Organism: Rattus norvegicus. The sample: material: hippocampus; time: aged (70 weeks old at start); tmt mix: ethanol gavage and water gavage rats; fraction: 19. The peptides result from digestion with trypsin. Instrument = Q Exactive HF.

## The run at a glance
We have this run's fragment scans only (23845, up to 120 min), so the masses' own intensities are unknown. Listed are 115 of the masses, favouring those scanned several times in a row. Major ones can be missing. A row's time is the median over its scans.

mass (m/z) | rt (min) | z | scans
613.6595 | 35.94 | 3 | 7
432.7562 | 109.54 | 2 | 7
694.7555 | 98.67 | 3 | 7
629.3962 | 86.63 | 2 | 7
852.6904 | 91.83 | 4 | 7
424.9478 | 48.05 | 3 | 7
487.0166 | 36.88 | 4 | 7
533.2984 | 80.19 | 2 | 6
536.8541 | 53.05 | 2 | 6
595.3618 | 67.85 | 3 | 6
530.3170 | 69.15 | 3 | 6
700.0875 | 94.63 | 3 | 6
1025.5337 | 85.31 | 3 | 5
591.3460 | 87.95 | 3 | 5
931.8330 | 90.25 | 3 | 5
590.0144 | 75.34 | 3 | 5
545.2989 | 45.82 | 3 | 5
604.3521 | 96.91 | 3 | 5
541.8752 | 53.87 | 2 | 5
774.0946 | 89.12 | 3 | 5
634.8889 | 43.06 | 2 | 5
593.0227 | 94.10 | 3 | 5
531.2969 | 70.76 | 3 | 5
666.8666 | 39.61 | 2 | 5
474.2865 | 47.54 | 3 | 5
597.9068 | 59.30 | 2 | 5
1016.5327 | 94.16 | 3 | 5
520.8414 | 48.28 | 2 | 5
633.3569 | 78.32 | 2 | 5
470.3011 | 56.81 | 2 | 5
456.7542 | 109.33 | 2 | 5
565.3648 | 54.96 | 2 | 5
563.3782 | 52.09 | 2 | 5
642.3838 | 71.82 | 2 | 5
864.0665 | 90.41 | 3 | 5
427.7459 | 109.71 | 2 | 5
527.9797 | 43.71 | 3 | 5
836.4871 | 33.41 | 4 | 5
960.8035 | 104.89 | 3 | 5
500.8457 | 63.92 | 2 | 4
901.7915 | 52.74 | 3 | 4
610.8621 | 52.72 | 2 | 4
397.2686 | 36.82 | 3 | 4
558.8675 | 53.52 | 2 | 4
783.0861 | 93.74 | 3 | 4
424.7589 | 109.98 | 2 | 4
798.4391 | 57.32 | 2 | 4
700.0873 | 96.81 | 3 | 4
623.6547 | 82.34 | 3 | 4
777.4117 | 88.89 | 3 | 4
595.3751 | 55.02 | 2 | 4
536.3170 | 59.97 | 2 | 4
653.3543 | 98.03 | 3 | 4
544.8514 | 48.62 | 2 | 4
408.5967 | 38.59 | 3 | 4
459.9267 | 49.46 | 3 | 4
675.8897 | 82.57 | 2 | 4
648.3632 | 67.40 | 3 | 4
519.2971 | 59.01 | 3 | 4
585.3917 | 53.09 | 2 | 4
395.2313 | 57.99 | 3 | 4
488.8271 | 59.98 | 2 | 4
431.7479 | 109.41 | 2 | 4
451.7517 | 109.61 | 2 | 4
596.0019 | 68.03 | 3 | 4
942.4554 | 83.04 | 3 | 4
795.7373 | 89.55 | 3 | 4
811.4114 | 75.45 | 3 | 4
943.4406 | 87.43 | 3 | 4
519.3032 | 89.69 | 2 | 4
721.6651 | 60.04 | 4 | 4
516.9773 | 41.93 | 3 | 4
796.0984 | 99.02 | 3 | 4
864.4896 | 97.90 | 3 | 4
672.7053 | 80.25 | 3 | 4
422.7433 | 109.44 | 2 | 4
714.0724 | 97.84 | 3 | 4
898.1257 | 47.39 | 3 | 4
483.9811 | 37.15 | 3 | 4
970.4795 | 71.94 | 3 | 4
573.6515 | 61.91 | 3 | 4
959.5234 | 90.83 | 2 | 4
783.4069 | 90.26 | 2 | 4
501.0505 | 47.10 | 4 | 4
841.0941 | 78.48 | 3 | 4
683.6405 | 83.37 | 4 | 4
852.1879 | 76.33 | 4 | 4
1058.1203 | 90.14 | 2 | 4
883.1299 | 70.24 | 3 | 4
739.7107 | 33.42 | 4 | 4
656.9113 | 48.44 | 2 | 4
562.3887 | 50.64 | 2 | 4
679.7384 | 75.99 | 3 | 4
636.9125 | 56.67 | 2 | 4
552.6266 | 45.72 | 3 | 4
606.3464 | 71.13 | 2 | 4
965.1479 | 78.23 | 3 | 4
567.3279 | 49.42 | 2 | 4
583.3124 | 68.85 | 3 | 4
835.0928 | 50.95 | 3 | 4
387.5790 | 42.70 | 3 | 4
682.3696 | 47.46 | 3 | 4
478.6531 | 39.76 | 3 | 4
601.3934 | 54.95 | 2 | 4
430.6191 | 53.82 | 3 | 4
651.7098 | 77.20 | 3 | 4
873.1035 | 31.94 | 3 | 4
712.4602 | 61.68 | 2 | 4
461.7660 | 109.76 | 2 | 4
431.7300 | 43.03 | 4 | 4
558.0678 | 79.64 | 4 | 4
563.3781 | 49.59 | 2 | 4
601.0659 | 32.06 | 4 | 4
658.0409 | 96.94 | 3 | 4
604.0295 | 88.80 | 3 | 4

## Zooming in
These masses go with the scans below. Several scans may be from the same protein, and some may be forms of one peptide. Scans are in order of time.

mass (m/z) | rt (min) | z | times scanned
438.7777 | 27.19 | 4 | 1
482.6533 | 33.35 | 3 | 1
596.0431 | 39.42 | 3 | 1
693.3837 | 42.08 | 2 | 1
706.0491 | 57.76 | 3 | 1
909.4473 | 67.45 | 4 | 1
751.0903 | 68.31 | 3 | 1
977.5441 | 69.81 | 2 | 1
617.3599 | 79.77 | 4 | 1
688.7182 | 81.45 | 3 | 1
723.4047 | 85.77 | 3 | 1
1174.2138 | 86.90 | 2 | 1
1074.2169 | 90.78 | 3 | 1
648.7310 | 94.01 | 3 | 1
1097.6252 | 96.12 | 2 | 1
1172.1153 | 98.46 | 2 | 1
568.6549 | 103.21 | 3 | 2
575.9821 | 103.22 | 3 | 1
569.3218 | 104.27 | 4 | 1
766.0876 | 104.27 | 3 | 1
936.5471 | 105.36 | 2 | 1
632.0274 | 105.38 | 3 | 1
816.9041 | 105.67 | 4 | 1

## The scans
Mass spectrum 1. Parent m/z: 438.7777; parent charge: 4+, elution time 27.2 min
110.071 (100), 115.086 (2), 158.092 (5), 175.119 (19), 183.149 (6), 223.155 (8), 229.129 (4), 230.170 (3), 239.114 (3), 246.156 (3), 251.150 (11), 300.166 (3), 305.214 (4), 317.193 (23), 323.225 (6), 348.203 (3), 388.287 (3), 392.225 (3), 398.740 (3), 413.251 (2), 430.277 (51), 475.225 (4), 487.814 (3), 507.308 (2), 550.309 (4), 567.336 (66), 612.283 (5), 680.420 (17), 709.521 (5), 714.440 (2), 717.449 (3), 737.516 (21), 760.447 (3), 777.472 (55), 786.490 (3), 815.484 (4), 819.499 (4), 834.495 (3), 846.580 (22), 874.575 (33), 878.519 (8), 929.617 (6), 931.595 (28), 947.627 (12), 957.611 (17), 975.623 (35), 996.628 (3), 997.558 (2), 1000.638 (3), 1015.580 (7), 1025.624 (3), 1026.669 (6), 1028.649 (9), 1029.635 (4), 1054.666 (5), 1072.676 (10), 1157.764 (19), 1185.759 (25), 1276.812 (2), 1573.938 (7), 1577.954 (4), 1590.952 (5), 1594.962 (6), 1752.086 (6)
Proposed sequence: (+304.21)-K(+304.21)HTPLHLAAR, 99%
From: Ankyrin repeat and sterile alpha motif domain-containing protein 1B (Anks1b, P0C6S7)
Peak identities: 110.071 immonium H, 567.336 y5, 777.472 y7, 430.277 y4, 975.623 b3, 874.575 b2, 1185.759 b5, 317.193 y3, 846.580 a2, 737.516 b1, 175.119 y1, 1157.764 a5, 957.611 b3-H2O, 680.420 y6, 947.627 a3, 251.150 int. LH, 1072.676 b4, 878.519 y8, 223.155 int. LH-CO, 1015.580 y9, 1752.086 precursor, 709.521 a1, 1054.666 b4-H2O, 158.092 y1-NH3, 229.129 y2-NH3, 305.214 whole tag, 550.309 y5-NH3, 246.156 y2, 348.203 int. PLH, 760.447 y7-NH3, 300.166 y3-NH3, 239.114 int. HT, 413.251 y4-NH3

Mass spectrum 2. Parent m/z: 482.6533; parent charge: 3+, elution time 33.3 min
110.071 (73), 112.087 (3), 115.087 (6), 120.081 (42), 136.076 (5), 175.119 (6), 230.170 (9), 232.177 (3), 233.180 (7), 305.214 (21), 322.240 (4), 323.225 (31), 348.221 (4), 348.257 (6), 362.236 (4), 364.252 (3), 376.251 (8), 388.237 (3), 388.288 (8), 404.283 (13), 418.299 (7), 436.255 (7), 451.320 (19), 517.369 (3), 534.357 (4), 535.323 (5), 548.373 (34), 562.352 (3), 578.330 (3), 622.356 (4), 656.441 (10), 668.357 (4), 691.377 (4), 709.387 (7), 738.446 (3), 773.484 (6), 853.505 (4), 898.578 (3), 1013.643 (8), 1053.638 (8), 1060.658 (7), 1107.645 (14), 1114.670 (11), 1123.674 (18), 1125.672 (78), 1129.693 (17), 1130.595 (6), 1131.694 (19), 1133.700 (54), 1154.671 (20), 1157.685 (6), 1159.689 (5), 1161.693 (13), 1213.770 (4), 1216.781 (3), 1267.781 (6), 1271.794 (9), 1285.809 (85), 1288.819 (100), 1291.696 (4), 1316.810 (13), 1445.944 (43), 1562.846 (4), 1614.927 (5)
Proposed sequence: (+304.21)-VIRPQPK(+304.21), 80%
From: Ankyrin repeat and sterile alpha motif domain-containing protein 1B (Anks1b, P0C6S7), if the peptide is right
Peak identities: 1445.944 precursor, 548.373 y2, 305.214 whole tag, 451.320 y1, 404.283 b1, 656.441 b3-NH3, 773.484 y4, 517.369 b2, 112.087 immonium R-NH3, 898.578 b5

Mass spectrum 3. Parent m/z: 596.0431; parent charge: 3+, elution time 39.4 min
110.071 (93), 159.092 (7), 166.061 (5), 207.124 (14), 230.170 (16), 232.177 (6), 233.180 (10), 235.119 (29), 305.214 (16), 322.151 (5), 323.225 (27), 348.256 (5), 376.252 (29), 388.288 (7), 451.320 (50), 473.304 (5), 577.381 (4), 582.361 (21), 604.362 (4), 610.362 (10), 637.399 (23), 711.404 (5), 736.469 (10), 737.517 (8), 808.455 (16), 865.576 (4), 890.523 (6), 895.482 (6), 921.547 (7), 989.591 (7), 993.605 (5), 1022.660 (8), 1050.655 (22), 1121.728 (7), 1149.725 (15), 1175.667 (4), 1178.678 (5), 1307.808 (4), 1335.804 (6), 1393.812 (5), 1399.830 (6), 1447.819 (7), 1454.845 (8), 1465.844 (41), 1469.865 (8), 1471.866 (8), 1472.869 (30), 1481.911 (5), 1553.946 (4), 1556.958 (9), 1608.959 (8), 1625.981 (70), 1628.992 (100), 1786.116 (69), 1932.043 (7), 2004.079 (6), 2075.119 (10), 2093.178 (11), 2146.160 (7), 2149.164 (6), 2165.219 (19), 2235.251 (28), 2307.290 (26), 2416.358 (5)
Proposed sequence: (+304.21)-K(+304.21)QGQVWK(+304.21), 90%
From: Nck-associated protein 1 (Nckap1, A0A8I5ZSX9)
Peak identities: 1786.116 precursor, 451.320 y1, 637.399 y2, 1050.655 b4, 305.214 whole tag, 1149.725 b5, 736.469 y3, 1022.660 a4, 737.517 b1, 921.547 y5, 159.092 immonium W, 1121.728 a5, 1335.804 b6, 865.576 b2, 1307.808 a6

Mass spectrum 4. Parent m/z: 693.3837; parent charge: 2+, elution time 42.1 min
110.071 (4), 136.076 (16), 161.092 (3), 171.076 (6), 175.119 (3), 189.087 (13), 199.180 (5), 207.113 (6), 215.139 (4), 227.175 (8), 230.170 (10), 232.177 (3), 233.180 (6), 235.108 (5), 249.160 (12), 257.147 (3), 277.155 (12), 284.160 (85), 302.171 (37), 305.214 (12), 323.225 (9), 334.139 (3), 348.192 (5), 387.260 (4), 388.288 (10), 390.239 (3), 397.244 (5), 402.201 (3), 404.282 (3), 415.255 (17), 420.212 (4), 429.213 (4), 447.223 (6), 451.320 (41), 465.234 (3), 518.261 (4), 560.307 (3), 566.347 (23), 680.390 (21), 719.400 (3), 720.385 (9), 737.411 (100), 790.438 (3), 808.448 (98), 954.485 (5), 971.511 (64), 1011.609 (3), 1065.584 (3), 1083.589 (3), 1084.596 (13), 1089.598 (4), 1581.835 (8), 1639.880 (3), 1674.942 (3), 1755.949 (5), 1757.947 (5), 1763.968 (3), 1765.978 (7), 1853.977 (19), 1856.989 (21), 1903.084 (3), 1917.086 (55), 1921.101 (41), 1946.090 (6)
Proposed sequence: STILYAGNDK(+304.21), 99%
From: Opioid-binding protein/cell adhesion molecule (Opcml, P32736) (or a close relative)
Peak identities: 737.411 y4, 808.448 y5, 284.160 b3-H2O, 971.511 y6, 451.320 y1, 302.171 b3, 566.347 y2, 680.390 y3, 415.255 b4, 136.076 immonium Y, 1084.596 y7, 189.087 b2, 249.160 int. LY-CO, 277.155 int. LY, 305.214 whole tag, 720.385 y4-NH3, 227.175 int. IL, 171.076 b2-H2O, 207.113 int. YA-CO, 954.485 y6-NH3, 199.180 int. IL-CO, 235.108 int. YA, 397.244 b4-H2O, 348.192 int. LYA, 387.260 a4, 215.139 int. TI, 719.400 y4-H2O, 390.239 int. ILY, 161.092 a2, 560.307 b5-H2O, 790.438 y5-H2O

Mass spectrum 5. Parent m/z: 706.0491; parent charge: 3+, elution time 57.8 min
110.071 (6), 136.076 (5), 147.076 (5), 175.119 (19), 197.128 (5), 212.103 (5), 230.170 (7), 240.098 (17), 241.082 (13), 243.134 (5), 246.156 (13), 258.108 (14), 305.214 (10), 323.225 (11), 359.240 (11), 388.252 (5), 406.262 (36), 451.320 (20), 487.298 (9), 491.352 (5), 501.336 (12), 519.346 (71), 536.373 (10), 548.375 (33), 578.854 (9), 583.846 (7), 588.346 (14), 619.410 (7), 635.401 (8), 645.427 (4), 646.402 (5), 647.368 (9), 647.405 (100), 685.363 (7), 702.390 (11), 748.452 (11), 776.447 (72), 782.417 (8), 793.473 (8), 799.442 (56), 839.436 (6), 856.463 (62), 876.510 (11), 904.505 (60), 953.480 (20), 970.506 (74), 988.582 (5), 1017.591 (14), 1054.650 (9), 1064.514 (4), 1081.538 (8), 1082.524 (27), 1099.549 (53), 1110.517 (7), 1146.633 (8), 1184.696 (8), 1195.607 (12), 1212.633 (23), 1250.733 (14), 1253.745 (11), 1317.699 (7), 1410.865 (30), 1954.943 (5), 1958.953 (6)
Proposed sequence: (+304.21)-TLQEQLENGPNTQLAR, 99%
From: Ribosome-binding protein 1 (Rrbp1, F1M853)
Peak identities: 647.405 b3, 970.506 y9, 776.447 b4, 519.346 b2, 856.463 y8, 904.505 b5, 799.442 y7, 1099.549 y10, 406.262 b1, 1082.524 y10-NH3, 1212.633 y11, 953.480 y9-NH3, 175.119 y1, 240.098 int. QE-H2O, 1017.591 b6, 588.346 y5, 258.108 int. QE, 246.156 y2, 1195.607 y11-NH3, 501.336 b2-H2O, 702.390 y6, 359.240 y3, 876.510 a5, 748.452 a4, 305.214 whole tag, 487.298 y4, 1081.538 y10-H2O, 782.417 y7-NH3, 1146.633 b7, 685.363 y6-NH3, 1317.699 b9, 619.410 a3, 839.436 y8-NH3, 491.352 a2, 243.134 int. LE, 212.103 int. PN

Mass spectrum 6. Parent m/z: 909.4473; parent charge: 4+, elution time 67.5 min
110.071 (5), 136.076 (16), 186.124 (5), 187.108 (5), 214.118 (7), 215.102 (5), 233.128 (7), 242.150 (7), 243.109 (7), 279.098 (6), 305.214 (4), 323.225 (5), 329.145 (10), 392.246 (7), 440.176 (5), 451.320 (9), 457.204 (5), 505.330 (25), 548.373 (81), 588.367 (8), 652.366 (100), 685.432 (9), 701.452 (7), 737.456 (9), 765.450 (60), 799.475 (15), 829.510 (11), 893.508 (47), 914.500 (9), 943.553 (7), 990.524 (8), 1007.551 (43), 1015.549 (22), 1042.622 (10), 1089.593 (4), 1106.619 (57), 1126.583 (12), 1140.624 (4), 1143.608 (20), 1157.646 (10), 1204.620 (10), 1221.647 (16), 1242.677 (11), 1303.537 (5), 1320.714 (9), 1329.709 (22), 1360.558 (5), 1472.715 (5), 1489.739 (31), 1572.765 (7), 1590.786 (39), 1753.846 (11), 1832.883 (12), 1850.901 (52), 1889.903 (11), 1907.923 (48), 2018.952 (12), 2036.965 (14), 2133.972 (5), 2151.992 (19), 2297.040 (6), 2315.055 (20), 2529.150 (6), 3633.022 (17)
Proposed sequence: (+304.21)-SIM(+15.99)IQNVDVYDEGPYTC(+57.02)SVQTDNHPK(+304.21), 99%
From: Opioid-binding protein/cell adhesion molecule (Opcml, P32736)
Peak identities: 652.366 b3, 548.373 y2, 765.450 b4, 1106.619 b7, 1850.901 y13, 1907.923 y14, 893.508 b5, 1007.551 b6, 1590.786 y11, 1489.739 y10, 505.330 b2, 1329.709 y9, 1015.549 y6, 2315.055 y17, 1143.608 y7, 2151.992 y16, 1221.647 b8, 136.076 immonium Y, 799.475 y4, 2036.965 y15, 1126.583 y7-NH3, 1832.883 y13-H2O, 2018.952 y15-H2O, 1753.846 y12, 1242.677 y8, 829.510 b5-CH4SO, 1889.903 y14-H2O, 1204.620 b8-NH3, 329.145 int. NVD, 1042.622 b7-CH4SO, 1157.646 b8-CH4SO, 685.432 y3, 451.320 y1, 914.500 y5, 1320.714 b9, 737.456 a4, 990.524 b6-NH3, 588.367 b3-CH4SO, 943.553 b6-CH4SO, 214.118 int. NV, 392.246 b1, 242.150 int. IQ, 1572.765 y11-H2O, 243.109 int. QN, 701.452 b4-CH4SO, 279.098 int. YD, 2297.040 y17-H2O, 2529.150 y19, 2133.972 y16-H2O, 457.204 int. QNVD, 186.124 int. NV-CO, 187.108 int. SV, 110.071 immonium H, 1472.715 y10-NH3, 215.102 int. VD, 305.214 whole tag, 1089.593 b7-NH3

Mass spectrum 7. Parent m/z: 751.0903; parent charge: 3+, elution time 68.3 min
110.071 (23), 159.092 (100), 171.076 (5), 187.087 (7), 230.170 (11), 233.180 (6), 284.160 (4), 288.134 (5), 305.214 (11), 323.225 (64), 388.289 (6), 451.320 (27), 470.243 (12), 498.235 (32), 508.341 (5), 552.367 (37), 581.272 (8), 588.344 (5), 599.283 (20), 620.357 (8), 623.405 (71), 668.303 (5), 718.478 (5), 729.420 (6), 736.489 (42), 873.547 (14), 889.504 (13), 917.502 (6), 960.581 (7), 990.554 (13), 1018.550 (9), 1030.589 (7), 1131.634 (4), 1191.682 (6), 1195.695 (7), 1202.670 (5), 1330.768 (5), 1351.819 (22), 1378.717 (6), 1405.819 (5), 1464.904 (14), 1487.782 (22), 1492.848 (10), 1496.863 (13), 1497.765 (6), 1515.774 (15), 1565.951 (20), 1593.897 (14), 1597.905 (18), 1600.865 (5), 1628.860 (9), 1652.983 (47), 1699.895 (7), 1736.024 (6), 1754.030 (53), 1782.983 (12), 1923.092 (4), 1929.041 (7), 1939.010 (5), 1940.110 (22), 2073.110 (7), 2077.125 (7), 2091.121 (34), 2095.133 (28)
Proposed sequence: (+304.21)-Q(-17.03)SIWTSTISSHLATK(+304.21), 30%
From: Dihydropteridine reductase (Qdpr, P11348), if the peptide is right
Peak identities: 159.092 immonium W, 623.405 y3, 736.489 y4, 552.367 y2, 451.320 y1, 110.071 immonium H, 1487.782 a11, 1515.774 b11, 873.547 y5, 305.214 whole tag, 1628.860 b12, 1030.589 y7-NH3, 960.581 y6, 1699.895 b13, 1497.765 b11-H2O, 1378.717 b10, 1600.865 a12, 1330.768 y10-H2O, 718.478 y4-H2O

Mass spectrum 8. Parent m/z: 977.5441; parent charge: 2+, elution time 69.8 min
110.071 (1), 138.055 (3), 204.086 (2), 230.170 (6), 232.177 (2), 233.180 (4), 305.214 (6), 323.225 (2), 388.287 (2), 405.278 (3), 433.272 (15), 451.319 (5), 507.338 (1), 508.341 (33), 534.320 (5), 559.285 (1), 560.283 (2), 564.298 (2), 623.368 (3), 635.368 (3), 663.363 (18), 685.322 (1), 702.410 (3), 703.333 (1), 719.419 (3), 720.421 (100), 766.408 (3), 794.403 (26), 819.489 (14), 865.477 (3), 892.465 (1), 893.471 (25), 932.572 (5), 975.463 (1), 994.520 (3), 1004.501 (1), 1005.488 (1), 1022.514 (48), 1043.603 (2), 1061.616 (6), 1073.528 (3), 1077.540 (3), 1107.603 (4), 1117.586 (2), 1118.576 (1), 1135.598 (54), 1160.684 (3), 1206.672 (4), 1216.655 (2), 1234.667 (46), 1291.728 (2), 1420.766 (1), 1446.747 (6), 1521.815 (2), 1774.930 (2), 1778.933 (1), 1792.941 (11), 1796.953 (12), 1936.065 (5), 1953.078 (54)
Proposed sequence: (+304.21)-QTEMVELVPN(+0.98)GK(+304.21), 99%
From: Sodium-coupled neutral amino acid transporter 3 (Slc38a3, Q9JHZ9)
Peak identities: 720.421 y4, 1135.598 b7, 1022.514 b6, 1234.667 b8, 508.341 y2, 794.403 b4, 893.471 b5, 663.363 b3, 433.272 b1, 819.489 y5, 1061.616 y7, 305.214 whole tag, 1446.747 b10, 451.319 y1, 534.320 b2, 932.572 y6, 1107.603 a7, 1206.672 a8, 766.408 a4, 623.368 y3, 865.477 a5, 1160.684 y8, 994.520 a6, 405.278 a1, 702.410 y4-H2O, 635.368 a3, 1291.728 y9, 1521.815 y11, 1216.655 b8-H2O, 1043.603 y7-H2O, 1117.586 b7-H2O, 1420.766 y10, 1005.488 b6-NH3, 1004.501 b6-H2O, 1118.576 b7-NH3

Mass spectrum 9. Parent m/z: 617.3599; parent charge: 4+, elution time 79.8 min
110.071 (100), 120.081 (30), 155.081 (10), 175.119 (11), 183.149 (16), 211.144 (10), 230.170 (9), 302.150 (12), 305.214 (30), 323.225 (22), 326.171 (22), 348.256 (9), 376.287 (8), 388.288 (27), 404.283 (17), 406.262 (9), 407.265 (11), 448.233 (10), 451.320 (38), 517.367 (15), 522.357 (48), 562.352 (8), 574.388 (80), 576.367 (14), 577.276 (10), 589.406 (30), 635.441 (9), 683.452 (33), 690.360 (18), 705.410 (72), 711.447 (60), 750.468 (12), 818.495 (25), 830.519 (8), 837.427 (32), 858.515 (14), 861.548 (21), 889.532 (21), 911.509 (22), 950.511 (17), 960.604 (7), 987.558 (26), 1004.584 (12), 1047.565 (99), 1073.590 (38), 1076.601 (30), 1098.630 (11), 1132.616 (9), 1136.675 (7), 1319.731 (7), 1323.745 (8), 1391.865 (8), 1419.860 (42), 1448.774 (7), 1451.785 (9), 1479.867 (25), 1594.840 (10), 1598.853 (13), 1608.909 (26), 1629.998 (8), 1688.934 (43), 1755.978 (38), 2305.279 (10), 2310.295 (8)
Proposed sequence: (+304.21)-VLGHFEK(+304.21)PLFLELC(+57.02)R, 99%
From: Patatin-like phospholipase domain containing 6 (Pnpla6, M0R715)
Peak identities: 110.071 immonium H, 1047.565 y8, 574.388 b3, 711.447 b4, 1419.860 b7, 1755.978 y11, 683.452 a4, 837.427 y6, 305.214 whole tag, 120.081 immonium F, 987.558 b6, 1608.909 y10, 1479.867 y9, 690.360 y5, 950.511 y7, 404.283 b1, 183.149 int. PL-CO, 517.367 b2, 858.515 b5, 175.119 y1, 577.276 y4, 211.144 int. PL, 448.233 y3, 1391.865 a7, 376.287 a1, 1629.998 b9, 830.519 a5, 562.352 int. EK(+304.21)

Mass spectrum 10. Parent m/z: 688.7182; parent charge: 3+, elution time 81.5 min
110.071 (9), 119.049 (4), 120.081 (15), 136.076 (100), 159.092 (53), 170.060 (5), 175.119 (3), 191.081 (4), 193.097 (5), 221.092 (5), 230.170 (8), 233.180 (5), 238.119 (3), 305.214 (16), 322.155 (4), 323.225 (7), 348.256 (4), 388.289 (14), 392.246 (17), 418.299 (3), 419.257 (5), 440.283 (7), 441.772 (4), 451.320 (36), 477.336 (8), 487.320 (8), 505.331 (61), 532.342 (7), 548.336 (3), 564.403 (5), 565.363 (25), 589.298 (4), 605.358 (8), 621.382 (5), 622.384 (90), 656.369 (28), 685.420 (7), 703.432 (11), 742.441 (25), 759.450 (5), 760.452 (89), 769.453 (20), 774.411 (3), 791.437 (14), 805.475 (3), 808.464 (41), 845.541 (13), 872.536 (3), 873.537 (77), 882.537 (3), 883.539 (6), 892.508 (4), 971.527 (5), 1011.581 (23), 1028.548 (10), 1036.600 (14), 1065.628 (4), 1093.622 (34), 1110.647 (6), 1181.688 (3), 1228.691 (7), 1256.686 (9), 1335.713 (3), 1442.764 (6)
Proposed sequence: (+304.21)-SIPTGLYGYWGNK(+304.21), 99%
From: Inositol polyphosphate 5-phosphatase K (Inpp5k, Q5XIU8)
Peak identities: 136.076 immonium Y, 622.384 y3, 760.452 b5, 873.537 b6, 505.331 b2, 159.092 immonium W, 808.464 y4, 451.320 y1, 1093.622 b8, 565.363 y2, 742.441 b5-H2O, 392.246 b1, 305.214 whole tag, 1036.600 b7, 791.437 y4-NH3, 845.541 a6, 703.432 b4, 1028.548 y6, 1256.686 b9, 477.336 a2, 605.358 y3-NH3, 487.320 b2-H2O, 685.420 b4-H2O, 1228.691 a9, 1442.764 b10, 193.097 int. YG-CO, 971.527 y5, 221.092 int. YG, 1065.628 a8, 589.298 int. PTGLYG, 548.336 y2-NH3

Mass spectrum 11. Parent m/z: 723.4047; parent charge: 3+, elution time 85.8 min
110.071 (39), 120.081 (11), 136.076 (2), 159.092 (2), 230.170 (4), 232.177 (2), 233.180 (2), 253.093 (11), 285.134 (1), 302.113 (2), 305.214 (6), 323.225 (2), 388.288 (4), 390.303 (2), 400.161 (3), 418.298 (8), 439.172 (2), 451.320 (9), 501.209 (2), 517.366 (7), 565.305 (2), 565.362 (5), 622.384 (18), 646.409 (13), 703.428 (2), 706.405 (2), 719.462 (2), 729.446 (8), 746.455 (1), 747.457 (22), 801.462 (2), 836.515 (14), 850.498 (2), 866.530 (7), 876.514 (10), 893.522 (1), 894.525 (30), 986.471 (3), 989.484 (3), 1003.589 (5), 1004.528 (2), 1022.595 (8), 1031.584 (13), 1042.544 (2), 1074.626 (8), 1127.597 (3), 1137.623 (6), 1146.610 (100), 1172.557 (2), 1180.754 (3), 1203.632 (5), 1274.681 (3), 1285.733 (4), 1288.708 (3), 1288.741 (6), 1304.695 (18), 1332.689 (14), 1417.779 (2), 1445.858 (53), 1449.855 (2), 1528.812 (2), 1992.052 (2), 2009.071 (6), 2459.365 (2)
Proposed sequence: (+304.21)-LVETFHDWITGNK(+304.21), 99%
From: Dihydropteridine reductase (Qdpr, P11348)
Peak identities: 1146.610 b7, 110.071 immonium H, 894.525 b5, 747.457 b4, 622.384 y3, 1304.695 a8, 836.515 y5, 1332.689 b8, 1031.584 b6, 646.409 b3, 120.081 immonium F, 253.093 int. HD, 876.514 b5-H2O, 451.320 y1, 1022.595 y6, 729.446 b4-H2O, 418.298 b1, 866.530 a5, 517.366 b2, 1137.623 y7, 305.214 whole tag, 1003.589 a6, 565.362 y2, 400.161 int. FHD, 1274.681 y8, 159.092 immonium W, 390.303 a1, 501.209 int. TFHD, 1528.812 b10-H2O, 302.113 int. DW, 706.405 y4-NH3, 439.172 int. HDW, 719.462 a4, 285.134 int. FH

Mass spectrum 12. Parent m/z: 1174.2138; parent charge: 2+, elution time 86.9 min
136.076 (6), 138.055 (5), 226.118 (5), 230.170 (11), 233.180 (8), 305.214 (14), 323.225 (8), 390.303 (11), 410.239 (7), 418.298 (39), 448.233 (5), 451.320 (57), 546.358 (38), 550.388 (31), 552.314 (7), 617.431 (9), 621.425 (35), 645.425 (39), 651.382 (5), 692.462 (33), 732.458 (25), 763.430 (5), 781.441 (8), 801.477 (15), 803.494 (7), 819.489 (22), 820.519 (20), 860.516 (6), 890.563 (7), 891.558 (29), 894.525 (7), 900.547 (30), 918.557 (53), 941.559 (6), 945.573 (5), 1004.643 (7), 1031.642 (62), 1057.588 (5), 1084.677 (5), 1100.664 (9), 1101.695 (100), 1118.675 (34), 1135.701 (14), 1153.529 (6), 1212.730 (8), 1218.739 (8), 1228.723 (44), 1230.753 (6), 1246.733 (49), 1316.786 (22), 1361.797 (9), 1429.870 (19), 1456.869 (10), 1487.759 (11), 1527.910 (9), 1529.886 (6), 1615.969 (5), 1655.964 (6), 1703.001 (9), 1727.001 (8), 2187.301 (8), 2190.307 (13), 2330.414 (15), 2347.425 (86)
Proposed sequence: (+304.21)-LQVSSVLSQPLAQAAVK(+304.21), 99%
From: Dolichyl-diphosphooligosaccharide--protein glycosyltransferase subunit 2 (Rpn2, P25235)
Peak identities: 1101.695 y8, 2347.425 precursor, 1031.642 b7, 451.320 y1, 918.557 b6, 1246.733 b9, 1228.723 b9-H2O, 418.298 b1, 645.425 b3, 546.358 b2, 621.425 y3, 1118.675 b8, 692.462 y4, 550.388 y2, 900.547 b6-H2O, 891.558 y6, 732.458 b4, 1316.786 y10, 819.489 b5, 820.519 y5, 1429.870 y11, 801.477 b5-H2O, 305.214 whole tag, 390.303 a1, 1456.869 b11, 1703.001 y14, 1100.664 b8-H2O, 1527.910 b12, 617.431 a3, 1727.001 b14, 1218.739 a9, 1212.730 y9-NH3, 410.239 int. QPLA, 552.314 int. PLAQAA, 890.563 a6, 803.494 y5-NH3, 1004.643 y7, 1655.964 b13, 1084.677 y8-NH3, 1615.969 y13, 226.118 int. QP

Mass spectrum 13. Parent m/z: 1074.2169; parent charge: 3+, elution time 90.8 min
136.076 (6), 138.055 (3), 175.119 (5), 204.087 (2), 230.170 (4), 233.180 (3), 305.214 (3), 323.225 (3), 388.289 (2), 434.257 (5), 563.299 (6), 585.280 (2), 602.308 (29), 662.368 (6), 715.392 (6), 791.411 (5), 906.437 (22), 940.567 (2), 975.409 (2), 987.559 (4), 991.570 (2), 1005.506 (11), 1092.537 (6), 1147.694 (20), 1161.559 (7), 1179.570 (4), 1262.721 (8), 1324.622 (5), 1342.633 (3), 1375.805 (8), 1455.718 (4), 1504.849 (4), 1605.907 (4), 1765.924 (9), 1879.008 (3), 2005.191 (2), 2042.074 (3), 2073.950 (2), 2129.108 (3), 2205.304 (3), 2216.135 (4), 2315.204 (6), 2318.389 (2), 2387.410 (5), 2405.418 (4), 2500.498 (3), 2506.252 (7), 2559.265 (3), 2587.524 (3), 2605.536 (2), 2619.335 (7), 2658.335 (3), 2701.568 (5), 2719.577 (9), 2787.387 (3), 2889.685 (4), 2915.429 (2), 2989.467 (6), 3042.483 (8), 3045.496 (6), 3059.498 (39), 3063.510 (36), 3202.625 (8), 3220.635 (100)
Proposed sequence: (+304.21)-EEVEDVSSYLC(+57.02)TELDK(+304.21)IPMAQR, 99%
From: C-Jun-amino-terminal kinase-interacting protein 3 (Mapk8ip3, A6HCY7)
Peak identities: 3220.635 precursor, 602.308 y5, 906.437 b5, 1147.694 y7, 1005.506 b6, 1765.924 y12, 1375.805 y9, 1262.721 y8, 2506.252 b16, 2619.335 b17, 1161.559 b8-H2O, 136.076 immonium Y, 2315.204 y17, 1092.537 b7, 715.392 y6, 563.299 b2, 662.368 b3, 791.411 b4, 434.257 b1, 175.119 y1, 1324.622 b9-H2O, 2216.135 y16, 1504.849 y10, 1179.570 b8, 1605.907 y11, 1455.718 b10, 2129.108 y15, 305.214 whole tag, 2042.074 y14, 1879.008 y13, 2559.265 y19, 1342.633 b9, 2787.387 y21, 2658.335 y20, 2073.950 b15, 585.280 y5-NH3

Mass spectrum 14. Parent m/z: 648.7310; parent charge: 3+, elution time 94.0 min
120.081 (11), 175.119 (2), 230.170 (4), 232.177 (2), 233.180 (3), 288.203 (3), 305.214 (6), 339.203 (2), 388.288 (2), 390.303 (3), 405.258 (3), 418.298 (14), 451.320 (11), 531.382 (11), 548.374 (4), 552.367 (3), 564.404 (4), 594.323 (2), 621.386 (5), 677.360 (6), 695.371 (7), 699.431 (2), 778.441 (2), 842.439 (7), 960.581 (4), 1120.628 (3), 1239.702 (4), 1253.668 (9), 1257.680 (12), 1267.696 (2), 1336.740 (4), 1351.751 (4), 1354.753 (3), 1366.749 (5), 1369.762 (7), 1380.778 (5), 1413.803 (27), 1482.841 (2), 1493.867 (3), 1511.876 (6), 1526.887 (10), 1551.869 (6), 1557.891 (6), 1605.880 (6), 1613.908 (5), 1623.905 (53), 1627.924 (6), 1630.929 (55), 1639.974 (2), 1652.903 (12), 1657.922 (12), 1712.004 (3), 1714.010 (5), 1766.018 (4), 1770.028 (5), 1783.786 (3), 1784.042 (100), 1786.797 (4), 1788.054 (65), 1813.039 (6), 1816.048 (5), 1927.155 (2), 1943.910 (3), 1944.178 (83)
Proposed sequence: (+304.21)-LLPVQENFLLK(+304.21) with a sodium ion in place of a proton (+21.982 Da); the site is not settled, 90%
From: Calbindin (Calb1, P07171) (or a close relative)
Peak identities: 1944.178 precursor, 1413.803 y9, 418.298 b1, 531.382 b2, 451.320 y1, 120.081 immonium F, 1526.887 y10, 305.214 whole tag, 1380.778 b9, 564.404 y2, 1239.702 a8, 1493.867 b10, 1120.628 b7, 390.303 a1, 1267.696 b8

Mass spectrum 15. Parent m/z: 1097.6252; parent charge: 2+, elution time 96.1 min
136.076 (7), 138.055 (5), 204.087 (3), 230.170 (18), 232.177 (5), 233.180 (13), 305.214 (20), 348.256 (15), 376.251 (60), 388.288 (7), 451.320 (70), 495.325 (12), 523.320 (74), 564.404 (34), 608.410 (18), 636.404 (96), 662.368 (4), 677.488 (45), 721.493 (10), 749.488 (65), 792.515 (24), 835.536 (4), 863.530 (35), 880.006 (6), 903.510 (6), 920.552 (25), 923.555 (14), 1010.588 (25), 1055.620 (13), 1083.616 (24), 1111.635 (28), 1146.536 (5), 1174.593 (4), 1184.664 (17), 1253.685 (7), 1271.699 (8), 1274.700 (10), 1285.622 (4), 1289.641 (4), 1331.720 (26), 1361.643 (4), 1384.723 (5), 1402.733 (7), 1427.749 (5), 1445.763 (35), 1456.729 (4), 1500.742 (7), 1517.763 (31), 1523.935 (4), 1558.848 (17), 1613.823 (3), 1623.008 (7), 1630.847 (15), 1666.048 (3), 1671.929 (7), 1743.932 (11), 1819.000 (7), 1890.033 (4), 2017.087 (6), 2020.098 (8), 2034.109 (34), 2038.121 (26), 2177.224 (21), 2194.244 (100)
Proposed sequence: (+304.21)-AFLINGYTSMDLLK(+304.21), 99%
From: Ankyrin repeat and sterile alpha motif domain-containing protein 1B (Anks1b, P0C6S7)
Peak identities: 2194.244 precursor, 636.404 b3, 523.320 b2, 451.320 y1, 749.488 b4, 376.251 b1, 677.488 y3, 1445.763 y10, 863.530 b5, 564.404 y2, 1517.763 b11, 1111.635 y7, 1331.720 y9, 1010.588 y6, 920.552 b6, 1083.616 b7, 792.515 y4, 305.214 whole tag, 608.410 a3, 1184.664 b8, 1558.848 y11, 348.256 a1, 1630.847 b12, 923.555 y5, 1055.620 a7, 495.325 a2, 1743.932 b13, 1274.700 y8, 721.493 a4, 1271.699 b9, 1819.000 y13, 1402.733 b10, 1671.929 y12, 1500.742 b11-NH3, 1253.685 b9-H2O, 136.076 immonium Y, 1384.723 b10-H2O, 1427.749 y10-H2O, 835.536 a5, 1613.823 b12-NH3

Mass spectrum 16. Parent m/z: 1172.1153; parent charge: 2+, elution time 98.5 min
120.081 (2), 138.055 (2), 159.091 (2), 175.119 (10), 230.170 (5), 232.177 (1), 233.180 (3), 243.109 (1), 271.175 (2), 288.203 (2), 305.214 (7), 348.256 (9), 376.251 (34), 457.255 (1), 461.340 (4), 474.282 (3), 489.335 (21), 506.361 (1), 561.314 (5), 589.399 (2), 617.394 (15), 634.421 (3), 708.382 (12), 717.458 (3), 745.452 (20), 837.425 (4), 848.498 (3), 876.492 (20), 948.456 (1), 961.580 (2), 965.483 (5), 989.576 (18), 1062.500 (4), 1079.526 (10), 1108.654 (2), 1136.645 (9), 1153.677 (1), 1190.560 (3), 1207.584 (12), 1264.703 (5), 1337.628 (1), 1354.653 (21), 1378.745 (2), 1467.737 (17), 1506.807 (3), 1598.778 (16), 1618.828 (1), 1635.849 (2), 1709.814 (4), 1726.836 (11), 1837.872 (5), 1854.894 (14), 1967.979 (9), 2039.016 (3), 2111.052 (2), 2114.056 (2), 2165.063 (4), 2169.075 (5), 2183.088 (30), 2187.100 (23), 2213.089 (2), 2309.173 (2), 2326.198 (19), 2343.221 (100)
Proposed sequence: (+304.21)-AIQQMLFQNQEFSWLR, 99%
From: Sodium-coupled neutral amino acid transporter 3 (Slc38a3, Q9JHZ9)
Peak identities: 2343.221 precursor, 376.251 b1, 1354.653 y10, 489.335 b2, 745.452 b4, 876.492 b5, 989.576 b6, 1467.737 y11, 1598.778 y12, 617.394 b3, 1854.894 y14, 1207.584 y9, 708.382 y5, 1726.836 y13, 175.119 y1, 1079.526 y8, 348.256 a1, 1136.645 b7, 1967.979 y15, 305.214 whole tag, 965.483 y7, 561.314 y4, 1264.703 b8, 1837.872 y14-NH3, 837.425 y6, 461.340 a2, 1709.814 y13-NH3, 1062.500 y8-NH3, 717.458 a4, 848.498 a5, 474.282 y3, 2039.016 b14-NH3, 1506.807 b10, 1190.560 y9-NH3, 589.399 a3, 1378.745 b9, 1635.849 b11, 288.203 y2, 961.580 a6, 271.175 y2-NH3, 159.091 immonium W, 120.081 immonium F, 1108.654 a7, 1337.628 y10-NH3, 457.255 y3-NH3, 1618.828 b11-NH3, 243.109 int. QN, 948.456 y7-NH3

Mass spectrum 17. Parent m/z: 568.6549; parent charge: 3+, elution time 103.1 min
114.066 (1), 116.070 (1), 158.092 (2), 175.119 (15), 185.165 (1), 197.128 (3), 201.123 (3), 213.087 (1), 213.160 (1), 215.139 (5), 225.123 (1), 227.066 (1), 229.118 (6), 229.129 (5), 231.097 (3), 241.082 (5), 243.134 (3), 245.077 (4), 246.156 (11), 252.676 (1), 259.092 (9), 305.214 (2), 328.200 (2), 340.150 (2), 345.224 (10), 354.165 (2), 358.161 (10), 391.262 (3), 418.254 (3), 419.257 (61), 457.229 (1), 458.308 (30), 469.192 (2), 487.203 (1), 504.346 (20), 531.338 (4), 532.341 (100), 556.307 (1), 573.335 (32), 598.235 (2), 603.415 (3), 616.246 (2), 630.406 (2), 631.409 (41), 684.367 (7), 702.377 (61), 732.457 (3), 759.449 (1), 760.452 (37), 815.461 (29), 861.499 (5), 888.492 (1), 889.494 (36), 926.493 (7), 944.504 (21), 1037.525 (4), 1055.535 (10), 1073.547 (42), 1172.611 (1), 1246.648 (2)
Proposed sequence: (+304.21)-NIVEEIEDLVAR, 99%
From: Dolichyl-diphosphooligosaccharide--protein glycosyltransferase subunit 2 (Rpn2, P25235)
Peak identities: 532.341 b2, 419.257 b1, 702.377 y6, 1073.547 y9, 631.409 b3, 760.452 b4, 889.494 b5, 573.335 y5, 458.308 y4, 815.461 y7, 944.504 y8, 504.346 a2, 175.119 y1, 246.156 y2, 345.224 y3, 358.161 int. VEE, 1055.535 y9-H2O, 259.092 int. EE, 684.367 y6-H2O, 926.493 y8-H2O, 229.118 int. VE, 241.082 int. EE-H2O, 861.499 a5, 229.129 y2-NH3, 215.139 int. EI-CO, 245.077 int. ED, 603.415 a3, 201.123 int. VE-CO, 243.134 int. EI, 732.457 a4, 231.097 int. EE-CO, 391.262 a1, 158.092 y1-NH3, 328.200 y3-NH3, 340.150 int. VEE-H2O, 1246.648 b8, 305.214 whole tag, 487.203 int. EIED, 1172.611 y10, 457.229 int. EDLV, 556.307 y5-NH3, 185.165 int. IV-CO, 225.123 int. EI-H2O, 227.066 int. ED-H2O, 213.160 int. IV

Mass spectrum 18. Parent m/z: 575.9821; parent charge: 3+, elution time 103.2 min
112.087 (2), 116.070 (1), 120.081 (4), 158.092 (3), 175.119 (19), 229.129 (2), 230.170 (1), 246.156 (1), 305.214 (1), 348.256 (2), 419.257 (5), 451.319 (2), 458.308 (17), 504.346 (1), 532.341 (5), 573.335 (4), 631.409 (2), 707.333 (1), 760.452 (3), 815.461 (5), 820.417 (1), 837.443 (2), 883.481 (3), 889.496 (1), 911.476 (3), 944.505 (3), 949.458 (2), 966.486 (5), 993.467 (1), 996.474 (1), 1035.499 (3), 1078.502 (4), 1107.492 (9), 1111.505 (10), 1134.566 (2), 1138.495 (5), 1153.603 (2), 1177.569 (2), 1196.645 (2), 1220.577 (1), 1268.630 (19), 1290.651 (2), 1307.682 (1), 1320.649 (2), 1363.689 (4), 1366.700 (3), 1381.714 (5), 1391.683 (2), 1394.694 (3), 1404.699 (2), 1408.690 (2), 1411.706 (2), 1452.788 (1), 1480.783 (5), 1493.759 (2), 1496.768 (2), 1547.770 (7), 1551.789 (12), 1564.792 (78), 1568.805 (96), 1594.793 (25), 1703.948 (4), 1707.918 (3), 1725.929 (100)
Against scan 17, the neutral mass is about 21.98 Da heavier. The peaks in common include that scan's b2, b3, b4, y1, y2, y4, y5 and y7. Shifted by that mass: scan 17's b5 to 911.476, b8 to 1268.630, y8 to 966.486.
Proposed sequence: (+304.21)-NIVEEIEDLVAR, carrying a sodium ion in place of a proton (+21.982 Da) at an undetermined site, 90%
From: Dolichyl-diphosphooligosaccharide--protein glycosyltransferase subunit 2 (Rpn2, P25235)
Peak identities: 1725.929 precursor, 1268.630 b8, 175.119 y1, 458.308 y4, 1480.783 b10, 1381.714 b9, 532.341 b2, 815.461 y7, 966.486 y8, 419.257 b1, 1078.502 y9-NH3, 573.335 y5, 883.481 a5, 760.452 b4, 911.476 b5, 158.092 y1-NH3, 229.129 y2-NH3, 1177.569 y10-NH3, 1290.651 y11-NH3, 1153.603 b7, 949.458 y8-NH3, 631.409 b3, 112.087 immonium R-NH3, 246.156 y2, 504.346 a2, 1307.682 y11, 1452.788 a10, 305.214 whole tag

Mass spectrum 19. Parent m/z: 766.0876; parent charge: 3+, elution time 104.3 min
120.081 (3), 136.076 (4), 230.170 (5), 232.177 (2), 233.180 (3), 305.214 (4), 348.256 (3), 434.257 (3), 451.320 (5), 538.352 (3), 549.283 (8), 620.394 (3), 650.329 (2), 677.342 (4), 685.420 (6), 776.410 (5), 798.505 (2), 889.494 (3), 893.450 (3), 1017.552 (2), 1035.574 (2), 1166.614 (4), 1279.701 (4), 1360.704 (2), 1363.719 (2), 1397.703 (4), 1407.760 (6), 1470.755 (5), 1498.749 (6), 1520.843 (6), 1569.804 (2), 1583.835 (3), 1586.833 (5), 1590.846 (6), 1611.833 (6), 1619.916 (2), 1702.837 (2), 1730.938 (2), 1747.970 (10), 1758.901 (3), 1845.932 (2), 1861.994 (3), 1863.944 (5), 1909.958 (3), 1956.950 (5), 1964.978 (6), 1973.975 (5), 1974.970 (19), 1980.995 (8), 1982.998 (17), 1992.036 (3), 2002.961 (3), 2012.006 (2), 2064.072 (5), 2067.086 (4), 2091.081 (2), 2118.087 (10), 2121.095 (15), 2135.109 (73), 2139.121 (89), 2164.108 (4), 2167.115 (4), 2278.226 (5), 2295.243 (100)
Proposed sequence: unidentified

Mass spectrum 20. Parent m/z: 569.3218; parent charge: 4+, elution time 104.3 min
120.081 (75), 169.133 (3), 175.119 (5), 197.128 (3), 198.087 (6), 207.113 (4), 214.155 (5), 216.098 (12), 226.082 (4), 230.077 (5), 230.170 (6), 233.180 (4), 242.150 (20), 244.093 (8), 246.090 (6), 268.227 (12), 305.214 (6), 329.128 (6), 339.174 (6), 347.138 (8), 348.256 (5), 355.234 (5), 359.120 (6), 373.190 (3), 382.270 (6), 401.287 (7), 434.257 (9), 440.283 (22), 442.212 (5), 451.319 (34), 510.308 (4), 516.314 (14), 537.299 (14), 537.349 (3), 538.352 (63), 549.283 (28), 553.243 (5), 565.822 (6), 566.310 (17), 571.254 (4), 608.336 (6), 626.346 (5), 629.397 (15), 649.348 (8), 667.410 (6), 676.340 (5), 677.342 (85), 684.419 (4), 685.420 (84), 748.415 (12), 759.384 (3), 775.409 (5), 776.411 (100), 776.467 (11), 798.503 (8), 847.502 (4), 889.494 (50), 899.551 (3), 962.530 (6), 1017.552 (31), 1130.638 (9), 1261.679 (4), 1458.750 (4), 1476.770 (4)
Proposed sequence: (+304.21)-EDQVIQLMNTIFSK(+304.21), 99%
From: Dolichyl-diphosphooligosaccharide--protein glycosyltransferase subunit 2 (Rpn2, P25235)
Peak identities: 776.411 b4, 677.342 b3, 685.420 y3, 120.081 immonium F, 538.352 y2, 889.494 b5, 451.319 y1, 1017.552 b6, 549.283 b2, 242.150 int. IQ, 216.098 int. NT, 748.415 a4, 434.257 b1, 1130.638 b7, 649.348 a3, 244.093 int. DQ, 798.503 y4, 347.138 int. MNT, 329.128 int. MNT-H2O, 246.090 int. MN, 667.410 y3-H2O, 305.214 whole tag, 198.087 int. NT-H2O, 214.155 int. IQ-CO, 355.234 int. IQL, 1458.750 b10-H2O, 1476.770 b10, 1261.679 b8, 373.190 int. QLM, 899.551 y5, 759.384 b4-NH3

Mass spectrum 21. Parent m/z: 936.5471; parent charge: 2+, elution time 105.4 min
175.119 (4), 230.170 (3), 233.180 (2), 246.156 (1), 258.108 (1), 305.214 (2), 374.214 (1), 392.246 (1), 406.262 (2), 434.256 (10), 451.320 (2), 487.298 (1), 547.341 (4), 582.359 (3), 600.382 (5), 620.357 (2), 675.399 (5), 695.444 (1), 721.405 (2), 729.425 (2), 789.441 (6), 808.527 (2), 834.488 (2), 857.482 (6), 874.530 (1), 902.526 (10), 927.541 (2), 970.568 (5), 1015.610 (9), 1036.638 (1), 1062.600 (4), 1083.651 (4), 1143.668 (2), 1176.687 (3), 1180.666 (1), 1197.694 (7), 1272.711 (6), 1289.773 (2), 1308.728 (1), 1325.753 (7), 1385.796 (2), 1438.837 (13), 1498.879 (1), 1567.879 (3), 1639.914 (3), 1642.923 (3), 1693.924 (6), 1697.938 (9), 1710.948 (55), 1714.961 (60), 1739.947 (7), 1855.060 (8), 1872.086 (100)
Proposed sequence: (+304.21)-ELQNLIQELLQAR, 99%
From: Calbindin (Calb1, P07171)
Peak identities: 1872.086 precursor, 1438.837 y12, 434.256 b1, 902.526 b5, 1015.610 b6, 1197.694 y10, 1325.753 y11, 789.441 b4, 857.482 y7, 1272.711 b8, 970.568 y8, 600.382 y5, 675.399 b3, 175.119 y1, 547.341 b2, 1083.651 y9, 1385.796 b9, 729.425 y6, 1143.668 b7, 305.214 whole tag, 406.262 a1, 927.541 precursor-H2O++, 874.530 a5, 1308.728 y11-NH3, 374.214 y3, 487.298 y4, 1180.666 y10-NH3, 246.156 y2, 1498.879 b10

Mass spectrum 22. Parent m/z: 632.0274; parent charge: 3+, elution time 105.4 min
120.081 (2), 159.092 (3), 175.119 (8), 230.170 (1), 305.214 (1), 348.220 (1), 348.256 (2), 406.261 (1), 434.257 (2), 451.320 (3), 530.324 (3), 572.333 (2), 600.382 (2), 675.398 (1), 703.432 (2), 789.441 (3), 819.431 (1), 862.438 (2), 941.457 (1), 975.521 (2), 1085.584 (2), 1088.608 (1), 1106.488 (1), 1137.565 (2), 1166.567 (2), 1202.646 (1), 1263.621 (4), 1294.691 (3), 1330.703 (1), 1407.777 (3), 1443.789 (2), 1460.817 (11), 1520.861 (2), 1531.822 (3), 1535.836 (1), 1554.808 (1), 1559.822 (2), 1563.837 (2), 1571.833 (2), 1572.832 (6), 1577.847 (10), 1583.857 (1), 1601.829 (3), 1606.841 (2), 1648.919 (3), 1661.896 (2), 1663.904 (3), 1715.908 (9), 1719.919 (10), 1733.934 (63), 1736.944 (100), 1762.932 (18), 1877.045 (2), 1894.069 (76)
Proposed sequence: (+304.21)-ELQNLIQELLQAR plus a sodium ion in place of a proton (+21.982 Da), site not determined, 40%
From: Calbindin (Calb1, P07171), if the peptide is right
Peak identities: 1894.069 precursor, 1460.817 y12, 175.119 y1, 1648.919 b11, 1407.777 b9, 1294.691 b8, 789.441 b4, 600.382 y5, 1520.861 b10, 434.257 b1, 975.521 y8-NH3, 862.438 y7-NH3, 1443.789 y12-NH3, 675.398 b3, 305.214 whole tag, 406.261 a1, 1202.646 y10-NH3, 1088.608 y9-NH3, 1330.703 y11-NH3

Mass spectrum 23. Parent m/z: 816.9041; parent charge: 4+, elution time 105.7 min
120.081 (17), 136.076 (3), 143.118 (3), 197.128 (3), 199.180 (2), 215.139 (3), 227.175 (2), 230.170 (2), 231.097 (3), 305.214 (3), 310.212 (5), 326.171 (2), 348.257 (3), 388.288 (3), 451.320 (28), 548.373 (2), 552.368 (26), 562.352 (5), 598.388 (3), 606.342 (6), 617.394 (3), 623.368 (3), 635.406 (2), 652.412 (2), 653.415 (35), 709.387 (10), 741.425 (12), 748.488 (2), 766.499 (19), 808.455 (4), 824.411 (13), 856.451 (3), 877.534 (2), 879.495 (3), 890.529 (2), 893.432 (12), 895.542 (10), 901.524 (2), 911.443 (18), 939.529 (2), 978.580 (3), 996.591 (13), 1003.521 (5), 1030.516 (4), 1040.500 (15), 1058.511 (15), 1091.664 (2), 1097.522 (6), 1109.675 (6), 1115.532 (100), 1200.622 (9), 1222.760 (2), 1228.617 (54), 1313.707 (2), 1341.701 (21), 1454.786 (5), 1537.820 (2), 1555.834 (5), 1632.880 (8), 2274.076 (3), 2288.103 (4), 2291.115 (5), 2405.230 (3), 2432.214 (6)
Proposed sequence: (+304.21)-TVGM(+15.99)VAGDEETYEVFAELFDPVIQER, 90%
From: Creatine kinase U-type, mitochondrial (Ckmt1, P25809)
Peak identities: 1228.617 y10-NH3, 120.081 immonium F, 741.425 y6, 709.387 b4, 562.352 b3, 1003.521 y8, 808.455 b5, 856.451 y7, 305.214 whole tag, 136.076 immonium Y, 879.495 b6

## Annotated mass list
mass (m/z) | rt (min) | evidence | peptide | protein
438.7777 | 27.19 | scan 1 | (+304.21)-K(+304.21)HTPLHLAAR | Anks1b
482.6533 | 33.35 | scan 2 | (+304.21)-VIRPQPK(+304.21) (uncertain) | Anks1b, if the peptide is right
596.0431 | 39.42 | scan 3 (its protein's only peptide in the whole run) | (+304.21)-K(+304.21)QGQVWK(+304.21) | Nckap1 (rests on one peptide)
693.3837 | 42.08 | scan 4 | STILYAGNDK(+304.21) | Opcml (or a close relative)
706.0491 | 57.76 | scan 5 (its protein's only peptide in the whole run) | (+304.21)-TLQEQLENGPNTQLAR | Rrbp1 (rests on one peptide)
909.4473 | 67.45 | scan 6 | (+304.21)-SIM(+15.99)IQNVDVYDEGPYTC(+57.02)SVQTDNHPK(+304.21) | Opcml
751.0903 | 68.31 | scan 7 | (+304.21)-Q(-17.03)SIWTSTISSHLATK(+304.21) (only a guess) | Qdpr, if the peptide is right
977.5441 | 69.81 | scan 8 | (+304.21)-QTEMVELVPN(+0.98)GK(+304.21) | Slc38a3
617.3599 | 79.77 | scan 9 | (+304.21)-VLGHFEK(+304.21)PLFLELC(+57.02)R | Pnpla6
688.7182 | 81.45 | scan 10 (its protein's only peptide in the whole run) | (+304.21)-SIPTGLYGYWGNK(+304.21) | Inpp5k (rests on one peptide)
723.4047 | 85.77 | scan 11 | (+304.21)-LVETFHDWITGNK(+304.21) | Qdpr
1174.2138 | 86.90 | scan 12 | (+304.21)-LQVSSVLSQPLAQAAVK(+304.21) | Rpn2
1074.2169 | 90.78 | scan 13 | (+304.21)-EEVEDVSSYLC(+57.02)TELDK(+304.21)IPMAQR | Mapk8ip3
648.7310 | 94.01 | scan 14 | (+304.21)-LLPVQENFLLK(+304.21) plus a sodium ion in place of a proton (+21.982 Da), site not determined | Calb1 (or a close relative)
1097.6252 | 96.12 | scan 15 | (+304.21)-AFLINGYTSMDLLK(+304.21) | Anks1b
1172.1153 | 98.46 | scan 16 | (+304.21)-AIQQMLFQNQEFSWLR | Slc38a3
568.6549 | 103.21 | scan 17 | (+304.21)-NIVEEIEDLVAR | Rpn2
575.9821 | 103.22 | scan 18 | (+304.21)-NIVEEIEDLVAR with a sodium ion in place of a proton (+21.982 Da); the site is not settled | Rpn2
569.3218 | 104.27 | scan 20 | (+304.21)-EDQVIQLMNTIFSK(+304.21) | Rpn2
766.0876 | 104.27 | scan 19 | unknown | -
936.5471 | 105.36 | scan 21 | (+304.21)-ELQNLIQELLQAR | Calb1
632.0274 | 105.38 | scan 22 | (+304.21)-ELQNLIQELLQAR with a sodium ion in place of a proton (+21.982 Da) (unlocalised) (only a guess) | Calb1, if the peptide is right
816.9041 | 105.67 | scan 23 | (+304.21)-TVGM(+15.99)VAGDEETYEVFAELFDPVIQER | Ckmt1

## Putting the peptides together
- Scans 1 and 15: 2 peptides of Ankyrin repeat and sterile alpha motif domain-containing protein 1B (Anks1b, P0C6S7). These scans cover residues 194-203 and 904-917 of its 1260 residues. Scan 2 may belong here too.
- Scans 4 and 6: 2 peptides of Opioid-binding protein/cell adhesion molecule (Opcml, P32736). These scans cover residues 72-81 and 99-124 of its 345 residues. 1 of the peptides could also come from a close relative.
- Scans 8 and 16: 2 peptides of Sodium-coupled neutral amino acid transporter 3 (Slc38a3, Q9JHZ9). These scans cover residues 6-17 and 391-406 of its 504 residues.
- Scans 12, 17, 18 and 20: 3 peptides of Dolichyl-diphosphooligosaccharide--protein glycosyltransferase subunit 2 (Rpn2, P25235). These scans cover residues 179-190, 230-243 and 290-306 of its 631 residues.
- Scans 14 and 21: 2 peptides of Calbindin (Calb1, P07171). These scans cover residues 35-47 and 170-180 of its 261 residues. 1 of the peptides could also come from a close relative. Scan 22 may belong here too.